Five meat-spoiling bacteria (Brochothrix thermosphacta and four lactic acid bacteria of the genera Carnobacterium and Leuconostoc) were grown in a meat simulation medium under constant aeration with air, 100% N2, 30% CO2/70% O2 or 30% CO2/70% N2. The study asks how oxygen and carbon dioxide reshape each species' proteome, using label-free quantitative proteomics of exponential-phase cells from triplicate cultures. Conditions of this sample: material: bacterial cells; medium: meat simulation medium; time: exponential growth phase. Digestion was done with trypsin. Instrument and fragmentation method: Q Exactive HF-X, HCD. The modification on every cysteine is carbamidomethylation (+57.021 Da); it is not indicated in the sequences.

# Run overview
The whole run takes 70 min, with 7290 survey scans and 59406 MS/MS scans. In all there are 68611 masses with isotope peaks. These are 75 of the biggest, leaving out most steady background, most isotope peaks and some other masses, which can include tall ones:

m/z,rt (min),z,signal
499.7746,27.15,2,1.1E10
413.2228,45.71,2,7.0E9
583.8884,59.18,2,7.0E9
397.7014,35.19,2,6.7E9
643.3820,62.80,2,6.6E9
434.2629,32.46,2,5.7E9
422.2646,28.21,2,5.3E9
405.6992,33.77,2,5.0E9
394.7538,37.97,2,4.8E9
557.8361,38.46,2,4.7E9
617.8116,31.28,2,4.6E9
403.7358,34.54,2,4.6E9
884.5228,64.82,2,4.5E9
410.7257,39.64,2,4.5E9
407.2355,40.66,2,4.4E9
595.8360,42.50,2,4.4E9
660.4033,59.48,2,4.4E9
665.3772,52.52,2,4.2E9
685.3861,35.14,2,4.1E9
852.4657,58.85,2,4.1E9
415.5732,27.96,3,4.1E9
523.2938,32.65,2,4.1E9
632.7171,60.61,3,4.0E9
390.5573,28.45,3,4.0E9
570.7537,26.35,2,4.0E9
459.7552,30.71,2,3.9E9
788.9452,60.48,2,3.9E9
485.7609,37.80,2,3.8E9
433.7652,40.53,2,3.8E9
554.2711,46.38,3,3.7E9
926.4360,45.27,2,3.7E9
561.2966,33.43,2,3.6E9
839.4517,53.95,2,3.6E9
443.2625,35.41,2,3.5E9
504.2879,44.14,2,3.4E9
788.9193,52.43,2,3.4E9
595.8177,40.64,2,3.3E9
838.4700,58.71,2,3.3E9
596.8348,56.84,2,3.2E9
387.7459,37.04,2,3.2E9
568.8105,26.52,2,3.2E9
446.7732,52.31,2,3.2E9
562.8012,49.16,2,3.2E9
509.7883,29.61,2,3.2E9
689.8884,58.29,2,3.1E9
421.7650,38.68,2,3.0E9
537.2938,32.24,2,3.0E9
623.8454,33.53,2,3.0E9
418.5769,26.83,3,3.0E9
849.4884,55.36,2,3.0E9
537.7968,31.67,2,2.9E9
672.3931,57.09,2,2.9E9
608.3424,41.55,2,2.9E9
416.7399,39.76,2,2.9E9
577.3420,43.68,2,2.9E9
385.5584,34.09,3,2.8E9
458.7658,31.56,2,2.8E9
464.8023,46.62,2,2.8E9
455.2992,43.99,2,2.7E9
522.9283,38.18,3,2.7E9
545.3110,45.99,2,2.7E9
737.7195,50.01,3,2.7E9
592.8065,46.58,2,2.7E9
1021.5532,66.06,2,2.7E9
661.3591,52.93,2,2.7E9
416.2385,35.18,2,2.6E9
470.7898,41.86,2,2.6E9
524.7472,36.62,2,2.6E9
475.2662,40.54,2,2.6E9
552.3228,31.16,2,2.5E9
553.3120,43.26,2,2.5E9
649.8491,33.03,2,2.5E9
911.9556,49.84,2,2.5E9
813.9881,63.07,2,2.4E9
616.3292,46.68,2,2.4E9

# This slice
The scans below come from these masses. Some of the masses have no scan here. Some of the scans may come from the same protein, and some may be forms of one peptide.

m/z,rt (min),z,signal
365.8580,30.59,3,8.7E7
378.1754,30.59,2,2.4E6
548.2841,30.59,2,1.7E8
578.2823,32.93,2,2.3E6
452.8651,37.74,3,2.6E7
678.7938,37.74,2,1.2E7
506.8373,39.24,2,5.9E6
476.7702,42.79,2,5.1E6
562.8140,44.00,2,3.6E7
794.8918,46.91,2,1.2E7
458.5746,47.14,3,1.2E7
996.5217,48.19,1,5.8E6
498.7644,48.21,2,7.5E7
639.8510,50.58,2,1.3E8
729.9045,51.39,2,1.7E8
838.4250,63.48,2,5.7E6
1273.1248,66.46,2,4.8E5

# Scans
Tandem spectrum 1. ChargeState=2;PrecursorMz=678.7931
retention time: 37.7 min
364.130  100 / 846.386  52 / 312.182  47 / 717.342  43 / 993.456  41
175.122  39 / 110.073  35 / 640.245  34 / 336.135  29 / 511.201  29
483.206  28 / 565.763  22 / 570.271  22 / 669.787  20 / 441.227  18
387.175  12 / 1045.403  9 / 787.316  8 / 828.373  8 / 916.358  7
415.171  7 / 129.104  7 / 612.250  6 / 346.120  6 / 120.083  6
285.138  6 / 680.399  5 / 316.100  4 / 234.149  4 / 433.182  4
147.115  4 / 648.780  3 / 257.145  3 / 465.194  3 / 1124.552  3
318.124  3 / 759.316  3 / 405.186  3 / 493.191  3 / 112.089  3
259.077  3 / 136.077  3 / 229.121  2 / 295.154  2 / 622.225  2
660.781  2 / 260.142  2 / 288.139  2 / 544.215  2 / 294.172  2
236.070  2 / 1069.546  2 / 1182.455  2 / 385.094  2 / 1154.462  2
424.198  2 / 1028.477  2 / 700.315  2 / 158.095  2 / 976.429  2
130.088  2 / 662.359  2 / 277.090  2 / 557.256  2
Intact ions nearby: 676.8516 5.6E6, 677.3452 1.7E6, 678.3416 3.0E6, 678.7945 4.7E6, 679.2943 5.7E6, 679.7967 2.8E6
Hits: {"(pyro)-QDHFEFEEHR": "99%"}
Protein: ABC transporter ATP-binding protein (ykpA, A0A1D2KY73)
Peak identities: imm H at 110.073, imm R-NH3 at 112.089, imm F at 120.083, y1-NH3 at 158.095, y1 at 175.122, int HF-CO at 257.145, int HF at 285.138, y2-H2O at 294.172, y2-NH3 at 295.154, y2 at 312.182, a3 at 336.135, b3-H2O at 346.120, b3 at 364.130, y3-NH3 at 424.198, y3 at 441.227, a4 at 483.206, b4-H2O at 493.191, b4 at 511.201, y8(2+) at 565.763, y4 at 570.271, a5 at 612.250, b5 at 640.245, parent-H2O(2+) at 669.787, y5-NH3 at 700.315, y5 at 717.342, a6 at 759.316, b6 at 787.316, y6-H2O at 828.373, y6 at 846.386, b7 at 916.358, y7-NH3 at 976.429, y7 at 993.456, b8 at 1045.403, b9 at 1182.455

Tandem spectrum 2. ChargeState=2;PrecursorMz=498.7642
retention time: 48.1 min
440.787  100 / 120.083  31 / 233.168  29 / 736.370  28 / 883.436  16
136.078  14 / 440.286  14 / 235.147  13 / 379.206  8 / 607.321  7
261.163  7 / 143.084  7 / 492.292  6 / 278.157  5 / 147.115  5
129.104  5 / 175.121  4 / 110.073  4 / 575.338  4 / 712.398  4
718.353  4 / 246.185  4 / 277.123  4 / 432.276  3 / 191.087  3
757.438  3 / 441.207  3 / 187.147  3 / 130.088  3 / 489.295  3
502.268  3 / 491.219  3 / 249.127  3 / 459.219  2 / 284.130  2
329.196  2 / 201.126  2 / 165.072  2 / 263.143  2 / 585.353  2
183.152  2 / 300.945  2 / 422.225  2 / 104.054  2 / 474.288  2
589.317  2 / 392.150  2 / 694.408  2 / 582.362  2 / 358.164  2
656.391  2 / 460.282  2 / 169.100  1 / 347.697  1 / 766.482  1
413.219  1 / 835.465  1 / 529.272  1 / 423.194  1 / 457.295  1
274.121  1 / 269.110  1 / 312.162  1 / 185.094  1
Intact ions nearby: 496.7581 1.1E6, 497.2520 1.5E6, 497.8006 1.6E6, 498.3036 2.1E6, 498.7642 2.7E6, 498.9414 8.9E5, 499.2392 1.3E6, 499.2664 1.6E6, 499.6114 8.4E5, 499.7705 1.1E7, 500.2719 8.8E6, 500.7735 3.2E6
Hits: {"LFEDITMK": "99%"}
Protein: ABC transporter ATP-binding protein (ykpA, A0A1D2KY73)
Peak identities: imm M at 104.054, imm F at 120.083, y1-H2O at 129.104, y1-NH3 at 130.088, y1 at 147.115, a2 at 233.168, b2 at 261.163, y2 at 278.157, int EDI at 358.164, y3 at 379.206, int FED at 392.150, y4 at 492.292, y5 at 607.321, y6-H2O at 718.353, y6 at 736.370, y7 at 883.436

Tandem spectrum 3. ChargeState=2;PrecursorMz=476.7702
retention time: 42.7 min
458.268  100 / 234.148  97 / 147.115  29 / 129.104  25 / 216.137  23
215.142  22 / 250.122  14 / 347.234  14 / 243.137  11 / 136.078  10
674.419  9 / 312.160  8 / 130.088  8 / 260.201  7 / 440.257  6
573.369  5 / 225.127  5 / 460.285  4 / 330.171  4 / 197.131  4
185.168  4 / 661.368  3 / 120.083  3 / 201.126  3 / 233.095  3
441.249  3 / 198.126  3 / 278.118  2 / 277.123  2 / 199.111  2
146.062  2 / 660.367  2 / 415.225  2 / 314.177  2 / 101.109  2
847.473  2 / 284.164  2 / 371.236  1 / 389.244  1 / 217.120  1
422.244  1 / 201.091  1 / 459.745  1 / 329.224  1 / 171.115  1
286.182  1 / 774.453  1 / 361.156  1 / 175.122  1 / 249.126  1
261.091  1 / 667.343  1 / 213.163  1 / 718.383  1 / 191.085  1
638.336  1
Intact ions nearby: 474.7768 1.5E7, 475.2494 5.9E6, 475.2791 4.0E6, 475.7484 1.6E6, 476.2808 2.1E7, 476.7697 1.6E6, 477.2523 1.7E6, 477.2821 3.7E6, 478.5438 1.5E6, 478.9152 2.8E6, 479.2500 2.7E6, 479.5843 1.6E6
Hits: {"NYTLAELK via the M+1 peak": "99%"}
Protein: Glycerophosphodiester phosphodiesterase (CNY62_12165, A0A1D2K7A2)
Peak identities: imm K at 101.109, y1-H2O at 129.104, y1-NH3 at 130.088, imm Y at 136.078, y1 at 147.115, a2 at 250.122, y2 at 260.201, b2-NH3 at 261.091, b2 at 278.118, int TLA at 286.182, int LAE at 314.177, b3-H2O at 361.156, y3-H2O at 371.236, y3 at 389.244, int TLAE at 415.225, y4 at 460.285, y5 at 573.369, y6 at 674.419

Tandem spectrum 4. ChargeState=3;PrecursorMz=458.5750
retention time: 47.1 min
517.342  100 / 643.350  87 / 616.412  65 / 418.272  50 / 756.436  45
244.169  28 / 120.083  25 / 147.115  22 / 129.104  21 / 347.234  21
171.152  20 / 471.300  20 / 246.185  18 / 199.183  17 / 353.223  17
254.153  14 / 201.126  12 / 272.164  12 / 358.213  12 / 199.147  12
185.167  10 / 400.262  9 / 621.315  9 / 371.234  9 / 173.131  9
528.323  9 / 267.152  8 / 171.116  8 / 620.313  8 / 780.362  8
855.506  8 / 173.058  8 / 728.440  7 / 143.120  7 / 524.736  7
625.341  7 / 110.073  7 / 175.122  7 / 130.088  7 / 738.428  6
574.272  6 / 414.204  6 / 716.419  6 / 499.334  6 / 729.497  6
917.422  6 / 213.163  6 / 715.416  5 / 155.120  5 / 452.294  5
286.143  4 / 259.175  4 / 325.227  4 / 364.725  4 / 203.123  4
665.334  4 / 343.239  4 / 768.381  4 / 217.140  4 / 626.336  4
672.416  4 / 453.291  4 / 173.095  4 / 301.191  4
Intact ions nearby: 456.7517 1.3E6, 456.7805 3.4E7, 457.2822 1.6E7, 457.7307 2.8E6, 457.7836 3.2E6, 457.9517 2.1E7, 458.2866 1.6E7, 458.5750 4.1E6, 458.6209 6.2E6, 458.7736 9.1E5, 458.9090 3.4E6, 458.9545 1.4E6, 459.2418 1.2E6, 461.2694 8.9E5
Hits: {"LIVMHDDFIDR": "90%"}
Protein: Glycerophosphodiester phosphodiesterase (CNY62_12165, A0A1D2K7A2)
Peak identities: imm H at 110.073, imm F at 120.083, y1 at 175.122, a2 at 199.183, y8(2+) at 524.736, y9(2+) at 574.272, y5 at 665.334, y6 at 780.362, y7 at 917.422
Likely co-fragmented peptide: KTAGIGDIVVATVK, 3+, precursor 457.95. Ions: y1 at 147.115, y2 at 246.185, b3 at 301.191, y3 at 347.234, b4 at 358.213, y4 at 418.272, b5 at 471.300, y5 at 517.342, b6 at 528.323, y6 at 616.412, b7 at 643.350, y7 at 729.497, b8 at 756.436, b9 at 855.506

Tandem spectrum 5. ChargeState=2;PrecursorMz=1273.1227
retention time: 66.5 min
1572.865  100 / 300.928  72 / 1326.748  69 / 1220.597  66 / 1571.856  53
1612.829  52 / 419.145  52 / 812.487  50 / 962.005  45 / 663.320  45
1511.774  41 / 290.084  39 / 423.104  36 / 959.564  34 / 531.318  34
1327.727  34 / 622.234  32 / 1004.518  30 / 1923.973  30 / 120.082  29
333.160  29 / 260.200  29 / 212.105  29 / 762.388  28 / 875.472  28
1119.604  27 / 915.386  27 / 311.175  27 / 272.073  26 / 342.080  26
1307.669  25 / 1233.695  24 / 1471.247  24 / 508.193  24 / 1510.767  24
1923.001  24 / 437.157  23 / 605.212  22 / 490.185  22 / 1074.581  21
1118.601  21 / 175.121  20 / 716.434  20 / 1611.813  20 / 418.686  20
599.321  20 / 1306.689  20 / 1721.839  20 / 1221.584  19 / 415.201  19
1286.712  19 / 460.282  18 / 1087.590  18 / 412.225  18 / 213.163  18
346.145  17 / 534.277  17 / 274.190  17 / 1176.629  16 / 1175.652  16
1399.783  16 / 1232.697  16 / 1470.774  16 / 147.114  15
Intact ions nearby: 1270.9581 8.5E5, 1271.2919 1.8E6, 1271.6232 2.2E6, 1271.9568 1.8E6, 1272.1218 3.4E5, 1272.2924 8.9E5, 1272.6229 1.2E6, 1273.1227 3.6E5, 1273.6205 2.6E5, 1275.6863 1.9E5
Hits: {"ECFANPNVTGFMTDFPALAAEIK via the M+2 peak": "65%", "ECFANPN(deam)VTGFMTDFPALAAEIK via the M+1 peak": "30%"}
The 1 Da shift has two readings: isotope or deamidation.
Protein: Glycerophosphodiester phosphodiesterase (CNY62_12165, A0A1D2K7A2)
Peak identities for the first candidate: imm F at 120.082, y1 at 147.114, y2 at 260.200, b2-H2O at 272.073, b2 at 290.084, int PNV at 311.175, int FAN at 333.160, int PNVT at 412.225, b3-H2O at 419.145, b3 at 437.157, y4 at 460.282, b4-H2O at 490.185, b4 at 508.193, y5 at 531.318, b5-NH3 at 605.212, b5 at 622.234, y8 at 812.487, b8-NH3 at 915.386, y9 at 959.564, y10 at 1074.581, y11 at 1175.652, y12 at 1306.689, y14 at 1510.767, y14 M+1 at 1511.774, y15 at 1611.813, y15 M+1 at 1612.829

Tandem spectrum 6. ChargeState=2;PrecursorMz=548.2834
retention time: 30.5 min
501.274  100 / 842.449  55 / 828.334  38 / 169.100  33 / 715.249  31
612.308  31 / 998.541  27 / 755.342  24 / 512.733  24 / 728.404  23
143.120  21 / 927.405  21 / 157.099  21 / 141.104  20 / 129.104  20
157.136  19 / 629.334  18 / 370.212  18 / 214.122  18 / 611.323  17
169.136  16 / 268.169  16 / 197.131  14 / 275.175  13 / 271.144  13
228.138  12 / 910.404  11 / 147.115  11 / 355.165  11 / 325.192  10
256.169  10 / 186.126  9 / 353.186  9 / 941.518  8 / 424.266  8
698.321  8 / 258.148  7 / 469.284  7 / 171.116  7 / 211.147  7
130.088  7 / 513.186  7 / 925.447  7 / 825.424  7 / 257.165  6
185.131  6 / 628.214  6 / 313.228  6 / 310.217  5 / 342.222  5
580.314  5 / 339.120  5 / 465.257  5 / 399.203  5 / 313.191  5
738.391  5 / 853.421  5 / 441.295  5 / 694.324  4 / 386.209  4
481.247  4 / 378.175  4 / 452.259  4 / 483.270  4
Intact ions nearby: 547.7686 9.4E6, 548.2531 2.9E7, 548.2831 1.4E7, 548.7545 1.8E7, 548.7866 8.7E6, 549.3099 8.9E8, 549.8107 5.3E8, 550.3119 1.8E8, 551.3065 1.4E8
Hits: {"GLGIGPSDHDK": "90%"}
Protein: ABC transporter ATP-binding protein (ykpA, A0A1D2KY73)
Peak identities: y1-H2O at 129.104, y1-NH3 at 130.088, a2 at 143.120, y1 at 147.115, b2 at 171.116, b3 at 228.138, y7(2+) at 378.175, y3 at 399.203, y6 at 698.321, y7 at 755.342, y9 at 925.447

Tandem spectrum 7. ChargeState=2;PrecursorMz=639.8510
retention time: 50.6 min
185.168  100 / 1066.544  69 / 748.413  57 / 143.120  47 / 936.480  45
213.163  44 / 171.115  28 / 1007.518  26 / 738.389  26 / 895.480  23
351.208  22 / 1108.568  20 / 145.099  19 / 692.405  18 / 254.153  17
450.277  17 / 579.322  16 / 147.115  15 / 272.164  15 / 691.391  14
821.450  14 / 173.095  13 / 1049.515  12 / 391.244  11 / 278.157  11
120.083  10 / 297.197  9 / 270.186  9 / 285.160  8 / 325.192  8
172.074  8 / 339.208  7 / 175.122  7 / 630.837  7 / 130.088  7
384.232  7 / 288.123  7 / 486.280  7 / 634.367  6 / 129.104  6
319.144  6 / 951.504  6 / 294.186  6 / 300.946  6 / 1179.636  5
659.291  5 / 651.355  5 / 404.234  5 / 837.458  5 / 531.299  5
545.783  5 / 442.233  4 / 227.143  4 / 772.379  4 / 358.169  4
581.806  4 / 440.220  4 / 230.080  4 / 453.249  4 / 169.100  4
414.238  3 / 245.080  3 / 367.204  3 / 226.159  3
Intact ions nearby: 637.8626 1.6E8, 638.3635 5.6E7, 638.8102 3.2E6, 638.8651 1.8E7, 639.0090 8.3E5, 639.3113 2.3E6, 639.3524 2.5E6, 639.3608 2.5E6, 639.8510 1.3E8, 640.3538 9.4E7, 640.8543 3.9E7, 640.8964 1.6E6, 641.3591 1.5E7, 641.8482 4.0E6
Hits: {"VLDNVSFTLDR": "90%", "VLGNFGGGSVLMK": "5%"}
More than one sequence is compatible with the scan.
Protein: ABC transporter ATP-binding protein (ykpA, A0A1D2KY73)
Peak identities for the first candidate: imm F at 120.083, y1 at 175.122, a2 at 185.168, b2 at 213.163, a4 at 414.238, b4 at 442.233, parent-H2O(2+) at 630.837, y5 at 651.355, y6 at 738.389, y7 at 837.458, y8 at 951.504
Likely co-fragmented peptide: GLTADEIEVGFK, 2+, precursor 639.84. Ions: y1 at 147.115, b2 at 171.115, b3 at 272.164, y2 at 294.186, y3 at 351.208, y4 at 450.277, y5 at 579.322, y6 at 692.405, y7 at 821.450, y8 at 936.480, y9 at 1007.518, y10 at 1108.568

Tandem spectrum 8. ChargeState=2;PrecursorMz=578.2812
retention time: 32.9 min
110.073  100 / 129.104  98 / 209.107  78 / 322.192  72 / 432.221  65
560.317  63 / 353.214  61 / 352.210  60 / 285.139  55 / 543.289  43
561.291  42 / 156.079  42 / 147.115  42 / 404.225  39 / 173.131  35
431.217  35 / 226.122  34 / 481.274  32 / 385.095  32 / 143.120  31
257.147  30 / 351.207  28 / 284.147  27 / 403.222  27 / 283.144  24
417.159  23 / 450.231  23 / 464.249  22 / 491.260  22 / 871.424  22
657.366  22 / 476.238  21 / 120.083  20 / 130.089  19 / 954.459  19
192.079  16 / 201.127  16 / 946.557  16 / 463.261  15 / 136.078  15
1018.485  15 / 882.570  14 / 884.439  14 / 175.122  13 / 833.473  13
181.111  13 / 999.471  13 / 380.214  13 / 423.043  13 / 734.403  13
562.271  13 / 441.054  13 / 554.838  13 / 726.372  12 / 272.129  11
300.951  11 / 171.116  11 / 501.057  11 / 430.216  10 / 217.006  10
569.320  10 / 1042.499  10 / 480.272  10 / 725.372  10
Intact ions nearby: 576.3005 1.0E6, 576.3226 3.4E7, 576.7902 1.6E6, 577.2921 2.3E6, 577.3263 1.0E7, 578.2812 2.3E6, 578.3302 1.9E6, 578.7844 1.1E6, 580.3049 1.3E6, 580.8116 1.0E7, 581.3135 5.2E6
Hits: {"HFLNQVCTH": "60%", "anything else": "40%"}
Protein: ABC transporter ATP-binding protein (ykpA, A0A1D2KY73), if the peptide is right
Peak identities: imm H at 110.073, imm F at 120.083, y1 at 156.079, a2 at 257.147, b2 at 285.139, b3-H2O at 380.214, y3 at 417.159, y7 at 871.424, y8 at 1018.485

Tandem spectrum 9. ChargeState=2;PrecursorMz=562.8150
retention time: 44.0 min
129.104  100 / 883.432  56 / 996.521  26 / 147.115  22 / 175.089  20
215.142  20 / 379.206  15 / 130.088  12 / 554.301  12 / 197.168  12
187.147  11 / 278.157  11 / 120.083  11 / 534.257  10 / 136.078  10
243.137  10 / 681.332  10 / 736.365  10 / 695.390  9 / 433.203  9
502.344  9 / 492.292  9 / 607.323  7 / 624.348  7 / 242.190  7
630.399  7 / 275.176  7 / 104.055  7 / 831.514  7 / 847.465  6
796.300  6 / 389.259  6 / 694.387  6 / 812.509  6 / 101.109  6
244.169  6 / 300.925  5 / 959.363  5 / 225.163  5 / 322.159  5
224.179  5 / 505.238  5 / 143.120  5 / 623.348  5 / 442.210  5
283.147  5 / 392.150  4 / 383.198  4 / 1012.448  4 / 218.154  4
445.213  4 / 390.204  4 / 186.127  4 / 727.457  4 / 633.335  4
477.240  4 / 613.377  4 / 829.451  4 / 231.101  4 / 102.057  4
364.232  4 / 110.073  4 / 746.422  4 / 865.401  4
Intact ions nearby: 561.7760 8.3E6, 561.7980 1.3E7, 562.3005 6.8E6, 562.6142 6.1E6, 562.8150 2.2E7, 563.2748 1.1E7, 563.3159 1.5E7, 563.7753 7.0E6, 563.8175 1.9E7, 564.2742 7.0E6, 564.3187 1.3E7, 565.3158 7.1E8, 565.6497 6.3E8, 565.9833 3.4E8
Against scan 2, this peptide measures about 128.10 Da heavier. Recurring here: scan 2's y1, y2, y3, y4, y5, y6 and y7. Moved by the same mass: that scan's b2 to 389.259 (b3 here).
Hits: {"KLFEDITMK": "99%"}
Protein: ABC transporter ATP-binding protein (ykpA, A0A1D2KY73)
Peak identities: a1 at 101.109, imm E at 102.057, imm M at 104.055, imm F at 120.083, y1-H2O at 129.104, y1-NH3 at 130.088, y1 at 147.115, int IT-CO at 187.147, int IT at 215.142, b2-H2O at 224.179, b2-NH3 at 225.163, b2 at 242.190, y2 at 278.157, y3 at 379.206, b3 at 389.259, int FED at 392.150, y4 at 492.292, int LFED at 505.238, parent-NH3(2+) at 554.301, y5 at 607.323, b5 at 633.335, y6 at 736.365, b6 at 746.422, b7-H2O at 829.451, b7 at 847.465, y7 at 883.432, y8 at 996.521

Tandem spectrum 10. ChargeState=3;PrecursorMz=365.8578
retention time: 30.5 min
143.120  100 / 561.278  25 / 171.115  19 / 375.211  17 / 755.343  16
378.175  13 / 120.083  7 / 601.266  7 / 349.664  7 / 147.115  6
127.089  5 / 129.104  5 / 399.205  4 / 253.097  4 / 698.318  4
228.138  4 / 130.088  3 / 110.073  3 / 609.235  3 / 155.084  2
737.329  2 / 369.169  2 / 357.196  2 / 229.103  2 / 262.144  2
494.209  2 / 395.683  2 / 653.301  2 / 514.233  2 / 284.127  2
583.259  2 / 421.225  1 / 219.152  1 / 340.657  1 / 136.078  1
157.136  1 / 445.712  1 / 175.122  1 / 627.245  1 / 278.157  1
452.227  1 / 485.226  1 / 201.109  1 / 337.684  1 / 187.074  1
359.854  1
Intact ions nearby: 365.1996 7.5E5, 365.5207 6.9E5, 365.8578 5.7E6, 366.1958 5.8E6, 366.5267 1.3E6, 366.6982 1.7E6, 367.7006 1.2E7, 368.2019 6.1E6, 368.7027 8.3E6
Same neutral mass as scan 6, at another charge and at about the same time. Recurring here: that scan's b2, b3, y1, y3, y6, y7 and y7(2+).
Hits: {"GLGIGPSDHDK": "99%"}
Protein: ABC transporter ATP-binding protein (ykpA, A0A1D2KY73)
Peak identities: imm H at 110.073, int GP-CO at 127.089, y1-H2O at 129.104, y1-NH3 at 130.088, a2 at 143.120, y1 at 147.115, int GP at 155.084, b2 at 171.115, b3 at 228.138, int DH at 253.097, y2 at 262.144, y6-H2O(2+) at 340.657, y6(2+) at 349.664, parent-H2O(3+) at 359.854, y7-H2O(2+) at 369.169, y7(2+) at 378.175, y3 at 399.205, y4 at 514.233, y5-H2O at 583.259, y5 at 601.266, y6 at 698.318, y7-H2O at 737.329, y7 at 755.343

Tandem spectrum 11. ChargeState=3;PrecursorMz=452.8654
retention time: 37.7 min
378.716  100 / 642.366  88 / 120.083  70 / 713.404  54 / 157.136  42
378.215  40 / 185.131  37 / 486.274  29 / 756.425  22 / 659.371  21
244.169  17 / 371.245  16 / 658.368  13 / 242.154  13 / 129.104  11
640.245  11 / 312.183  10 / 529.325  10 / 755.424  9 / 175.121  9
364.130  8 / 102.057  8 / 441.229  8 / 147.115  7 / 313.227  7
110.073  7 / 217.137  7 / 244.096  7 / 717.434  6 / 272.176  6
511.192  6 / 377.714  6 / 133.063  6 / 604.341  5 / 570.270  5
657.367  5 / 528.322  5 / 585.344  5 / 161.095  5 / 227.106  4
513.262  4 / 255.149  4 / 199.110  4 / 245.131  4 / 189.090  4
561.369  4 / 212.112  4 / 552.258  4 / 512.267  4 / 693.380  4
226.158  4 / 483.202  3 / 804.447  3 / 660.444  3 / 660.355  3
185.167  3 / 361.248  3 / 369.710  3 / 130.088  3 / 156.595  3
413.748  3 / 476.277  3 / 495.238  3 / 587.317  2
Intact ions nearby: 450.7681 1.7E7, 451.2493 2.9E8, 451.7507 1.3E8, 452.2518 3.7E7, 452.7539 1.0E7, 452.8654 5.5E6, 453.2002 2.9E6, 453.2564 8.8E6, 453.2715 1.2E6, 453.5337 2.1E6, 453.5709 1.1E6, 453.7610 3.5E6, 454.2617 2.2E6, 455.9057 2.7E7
Same neutral mass as scan 1, in a different charge state and at about the same time. The peaks in common include scan 1's b3, b5, y1, y2, y3 and y4.
Hits: {"(pyro)-QDHFEFEEHR": "98%"}
Protein: ABC transporter ATP-binding protein (ykpA, A0A1D2KY73)
Peak identities: imm E at 102.057, imm H at 110.073, imm F at 120.083, y2(2+) at 156.595, y1 at 175.121, y3-H2O(2+) at 212.112, y2 at 312.183, b3 at 364.130, y3 at 441.229, y4-H2O at 552.258, y4 at 570.270, b5 at 640.245

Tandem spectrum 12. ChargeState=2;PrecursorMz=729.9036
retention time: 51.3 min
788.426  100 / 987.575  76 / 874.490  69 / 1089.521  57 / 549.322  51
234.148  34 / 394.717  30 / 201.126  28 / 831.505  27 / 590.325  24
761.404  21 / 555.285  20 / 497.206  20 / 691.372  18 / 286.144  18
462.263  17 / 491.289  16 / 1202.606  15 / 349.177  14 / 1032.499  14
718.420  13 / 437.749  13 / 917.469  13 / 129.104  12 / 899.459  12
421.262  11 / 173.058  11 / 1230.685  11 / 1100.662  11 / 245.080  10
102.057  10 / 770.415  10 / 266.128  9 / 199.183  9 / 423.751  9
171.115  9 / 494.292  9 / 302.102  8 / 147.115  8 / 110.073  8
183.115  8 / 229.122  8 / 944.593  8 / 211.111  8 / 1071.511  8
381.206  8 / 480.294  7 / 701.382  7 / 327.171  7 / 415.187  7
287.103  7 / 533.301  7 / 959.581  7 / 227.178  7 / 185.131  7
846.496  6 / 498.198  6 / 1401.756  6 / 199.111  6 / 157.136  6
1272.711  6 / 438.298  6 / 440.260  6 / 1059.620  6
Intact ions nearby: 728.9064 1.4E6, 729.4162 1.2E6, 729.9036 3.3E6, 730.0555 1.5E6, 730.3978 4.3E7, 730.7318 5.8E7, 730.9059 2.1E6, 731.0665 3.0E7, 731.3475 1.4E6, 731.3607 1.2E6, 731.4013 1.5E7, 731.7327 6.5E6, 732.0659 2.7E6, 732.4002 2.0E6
Hits: {"EVGNDILQVSGLSK": "99%"}
Protein: ABC transporter ATP-binding protein (ykpA, A0A1D2KY73)
Peak identities: a1 at 102.057, y1-H2O at 129.104, y1 at 147.115, a2 at 201.126, b2-H2O at 211.111, b2 at 229.122, y2 at 234.148, b3 at 286.144, int GND at 287.103, y5 at 491.289, b5-H2O at 497.206, y7 at 718.420, y8 at 831.505, y9 at 944.593, y10 at 1059.620, y12 at 1230.685

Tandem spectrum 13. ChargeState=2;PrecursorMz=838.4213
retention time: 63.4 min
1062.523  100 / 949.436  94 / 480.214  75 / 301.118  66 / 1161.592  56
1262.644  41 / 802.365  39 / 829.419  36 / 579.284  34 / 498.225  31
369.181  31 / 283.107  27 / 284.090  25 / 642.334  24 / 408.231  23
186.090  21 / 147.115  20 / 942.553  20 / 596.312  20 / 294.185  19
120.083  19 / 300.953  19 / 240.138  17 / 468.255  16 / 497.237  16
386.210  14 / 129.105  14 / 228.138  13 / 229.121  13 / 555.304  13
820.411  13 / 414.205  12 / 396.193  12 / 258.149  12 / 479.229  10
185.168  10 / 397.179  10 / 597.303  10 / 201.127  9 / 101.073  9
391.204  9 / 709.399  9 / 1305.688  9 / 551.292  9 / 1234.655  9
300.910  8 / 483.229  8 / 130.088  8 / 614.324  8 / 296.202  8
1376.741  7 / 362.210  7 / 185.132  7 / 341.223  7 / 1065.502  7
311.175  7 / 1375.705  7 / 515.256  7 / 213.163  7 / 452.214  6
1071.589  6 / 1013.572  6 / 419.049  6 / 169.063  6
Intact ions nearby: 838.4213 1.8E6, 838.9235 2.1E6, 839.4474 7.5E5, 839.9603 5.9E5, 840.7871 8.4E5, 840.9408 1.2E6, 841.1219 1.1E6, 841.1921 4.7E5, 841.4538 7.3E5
Hits: {"QGDLTVIFCSFNFK": "99%"}
Protein: Glycerophosphodiester phosphodiesterase (CNY62_12165, A0A1D2K7A2)
Peak identities: a1 at 101.073, imm F at 120.083, y1-H2O at 129.105, y1-NH3 at 130.088, y1 at 147.115, b2-NH3 at 169.063, int VI-CO at 185.168, b2 at 186.090, int TV at 201.127, int VI at 213.163, int DL at 229.121, b3-H2O at 283.107, b3-NH3 at 284.090, y2 at 294.185, b3 at 301.118, a4 at 386.210, y3-NH3 at 391.204, b4-H2O at 396.193, b4-NH3 at 397.179, y3 at 408.231, b4 at 414.205, b5-H2O at 497.237, b5-NH3 at 498.225, b5 at 515.256, y4 at 555.304, b6-H2O at 596.312, b6 at 614.324, y5 at 642.334, b7-H2O at 709.399, y6 at 802.365, parent-H2O(2+) at 829.419, y7 at 949.436, y8 at 1062.523, y9 at 1161.592, y10 at 1262.644

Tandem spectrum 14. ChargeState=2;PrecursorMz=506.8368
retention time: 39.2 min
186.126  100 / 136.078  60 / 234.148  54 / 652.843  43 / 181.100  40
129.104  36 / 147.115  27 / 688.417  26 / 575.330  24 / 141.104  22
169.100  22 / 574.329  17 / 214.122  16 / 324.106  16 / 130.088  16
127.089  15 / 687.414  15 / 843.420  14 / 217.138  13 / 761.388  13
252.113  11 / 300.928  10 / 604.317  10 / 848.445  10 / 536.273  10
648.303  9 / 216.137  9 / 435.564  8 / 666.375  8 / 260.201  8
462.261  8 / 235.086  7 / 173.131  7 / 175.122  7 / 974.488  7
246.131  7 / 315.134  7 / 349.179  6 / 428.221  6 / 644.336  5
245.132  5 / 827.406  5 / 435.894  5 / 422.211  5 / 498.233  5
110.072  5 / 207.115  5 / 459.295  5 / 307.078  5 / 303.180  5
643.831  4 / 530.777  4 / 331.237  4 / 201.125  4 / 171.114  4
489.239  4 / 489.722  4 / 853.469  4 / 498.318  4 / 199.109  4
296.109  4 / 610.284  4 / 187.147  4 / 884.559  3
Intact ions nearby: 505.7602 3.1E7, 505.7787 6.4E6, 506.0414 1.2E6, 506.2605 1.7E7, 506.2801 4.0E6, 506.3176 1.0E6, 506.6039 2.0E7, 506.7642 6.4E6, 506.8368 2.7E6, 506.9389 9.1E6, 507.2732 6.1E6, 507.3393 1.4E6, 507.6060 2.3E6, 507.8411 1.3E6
Hits: {"KANLNVLIK": "90%"}
Protein: Glycerophosphodiester phosphodiesterase (CNY62_12165, A0A1D2K7A2)
Peak identities: y1-NH3 at 130.088, y1 at 147.115, y2 at 260.201, parent-NH3(2+) at 498.318, y8 at 884.559

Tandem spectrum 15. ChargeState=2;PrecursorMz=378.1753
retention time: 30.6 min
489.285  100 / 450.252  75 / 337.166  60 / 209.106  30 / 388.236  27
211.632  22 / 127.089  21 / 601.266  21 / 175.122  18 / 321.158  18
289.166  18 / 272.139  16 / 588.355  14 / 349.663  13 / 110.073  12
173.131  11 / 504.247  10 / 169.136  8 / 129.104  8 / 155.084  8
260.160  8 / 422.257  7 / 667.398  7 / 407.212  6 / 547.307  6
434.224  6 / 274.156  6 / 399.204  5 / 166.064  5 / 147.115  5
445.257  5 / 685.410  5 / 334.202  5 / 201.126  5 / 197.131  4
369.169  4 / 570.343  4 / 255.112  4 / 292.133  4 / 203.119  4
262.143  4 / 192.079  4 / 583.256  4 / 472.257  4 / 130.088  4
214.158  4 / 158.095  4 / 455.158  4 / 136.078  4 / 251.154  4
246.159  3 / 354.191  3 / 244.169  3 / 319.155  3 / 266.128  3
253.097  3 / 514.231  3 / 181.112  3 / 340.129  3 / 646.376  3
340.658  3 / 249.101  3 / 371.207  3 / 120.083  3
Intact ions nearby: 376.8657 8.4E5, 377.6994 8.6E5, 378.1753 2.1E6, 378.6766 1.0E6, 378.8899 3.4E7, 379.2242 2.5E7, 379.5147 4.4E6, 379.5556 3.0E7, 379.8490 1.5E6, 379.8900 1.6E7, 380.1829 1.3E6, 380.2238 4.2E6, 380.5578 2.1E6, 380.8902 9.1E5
Against scan 10, the neutral mass is about 340.22 Da lighter. The two peak together, so the shorter may have broken off the longer in the ion source. Shared peaks include scan 10's y1, y2, y3, y4, y5 and y6(2+).
Hits: {"GPSDHDK": "95%"}
Protein: ABC transporter ATP-binding protein (ykpA, A0A1D2KY73)
Peak identities: imm H at 110.073, a2 at 127.089, y1-H2O at 129.104, y1-NH3 at 130.088, y1 at 147.115, b2 at 155.084, y2 at 262.143, y5-H2O(2+) at 292.133, y6-H2O(2+) at 340.658, y6(2+) at 349.663, parent-H2O(2+) at 369.169, y3 at 399.204, y4 at 514.231, y5-H2O at 583.256, y5 at 601.266

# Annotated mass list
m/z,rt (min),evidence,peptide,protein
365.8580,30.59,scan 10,GLGIGPSDHDK,ykpA
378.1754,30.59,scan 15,GPSDHDK,ykpA
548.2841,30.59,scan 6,GLGIGPSDHDK,ykpA
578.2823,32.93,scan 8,HFLNQVCTH (uncertain),"ykpA, if the peptide is right"
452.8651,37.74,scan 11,(pyro)-QDHFEFEEHR,ykpA
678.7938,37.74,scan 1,(pyro)-QDHFEFEEHR,ykpA
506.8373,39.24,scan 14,KANLNVLIK,Glycerophosphodiester phosphodiesterase (A0A1D2K7A2)
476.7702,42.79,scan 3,NYTLAELK via the M+1 peak,Glycerophosphodiester phosphodiesterase (A0A1D2K7A2)
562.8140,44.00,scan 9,KLFEDITMK,ykpA
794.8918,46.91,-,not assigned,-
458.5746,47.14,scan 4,LIVMHDDFIDR,Glycerophosphodiester phosphodiesterase (A0A1D2K7A2)
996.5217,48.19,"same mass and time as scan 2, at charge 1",LFEDITMK,ykpA
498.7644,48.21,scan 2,LFEDITMK,ykpA
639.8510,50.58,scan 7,VLDNVSFTLDR,ykpA
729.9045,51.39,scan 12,EVGNDILQVSGLSK,ykpA
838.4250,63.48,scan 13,QGDLTVIFCSFNFK,Glycerophosphodiester phosphodiesterase (A0A1D2K7A2)
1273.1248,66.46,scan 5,ECFANPNVTGFMTDFPALAAEIK via the M+2 peak (uncertain),Glycerophosphodiester phosphodiesterase (A0A1D2K7A2)

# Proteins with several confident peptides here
- Scans 1, 2, 6, 7, 9, 10, 11, 12 and 15: 7 peptides of ABC transporter ATP-binding protein (ykpA, A0A1D2KY73). These scans cover residues 16-24, 72-81, 142-152, 315-328 and 335-345 of its 529 residues. Scan 8 may belong here too.
- Scans 3, 4, 5, 13 and 14: 5 peptides of Glycerophosphodiester phosphodiesterase (CNY62_12165, A0A1D2K7A2). These scans cover residues 45-55, 65-72, 129-142, 153-161 and 211-233 of its 243 residues.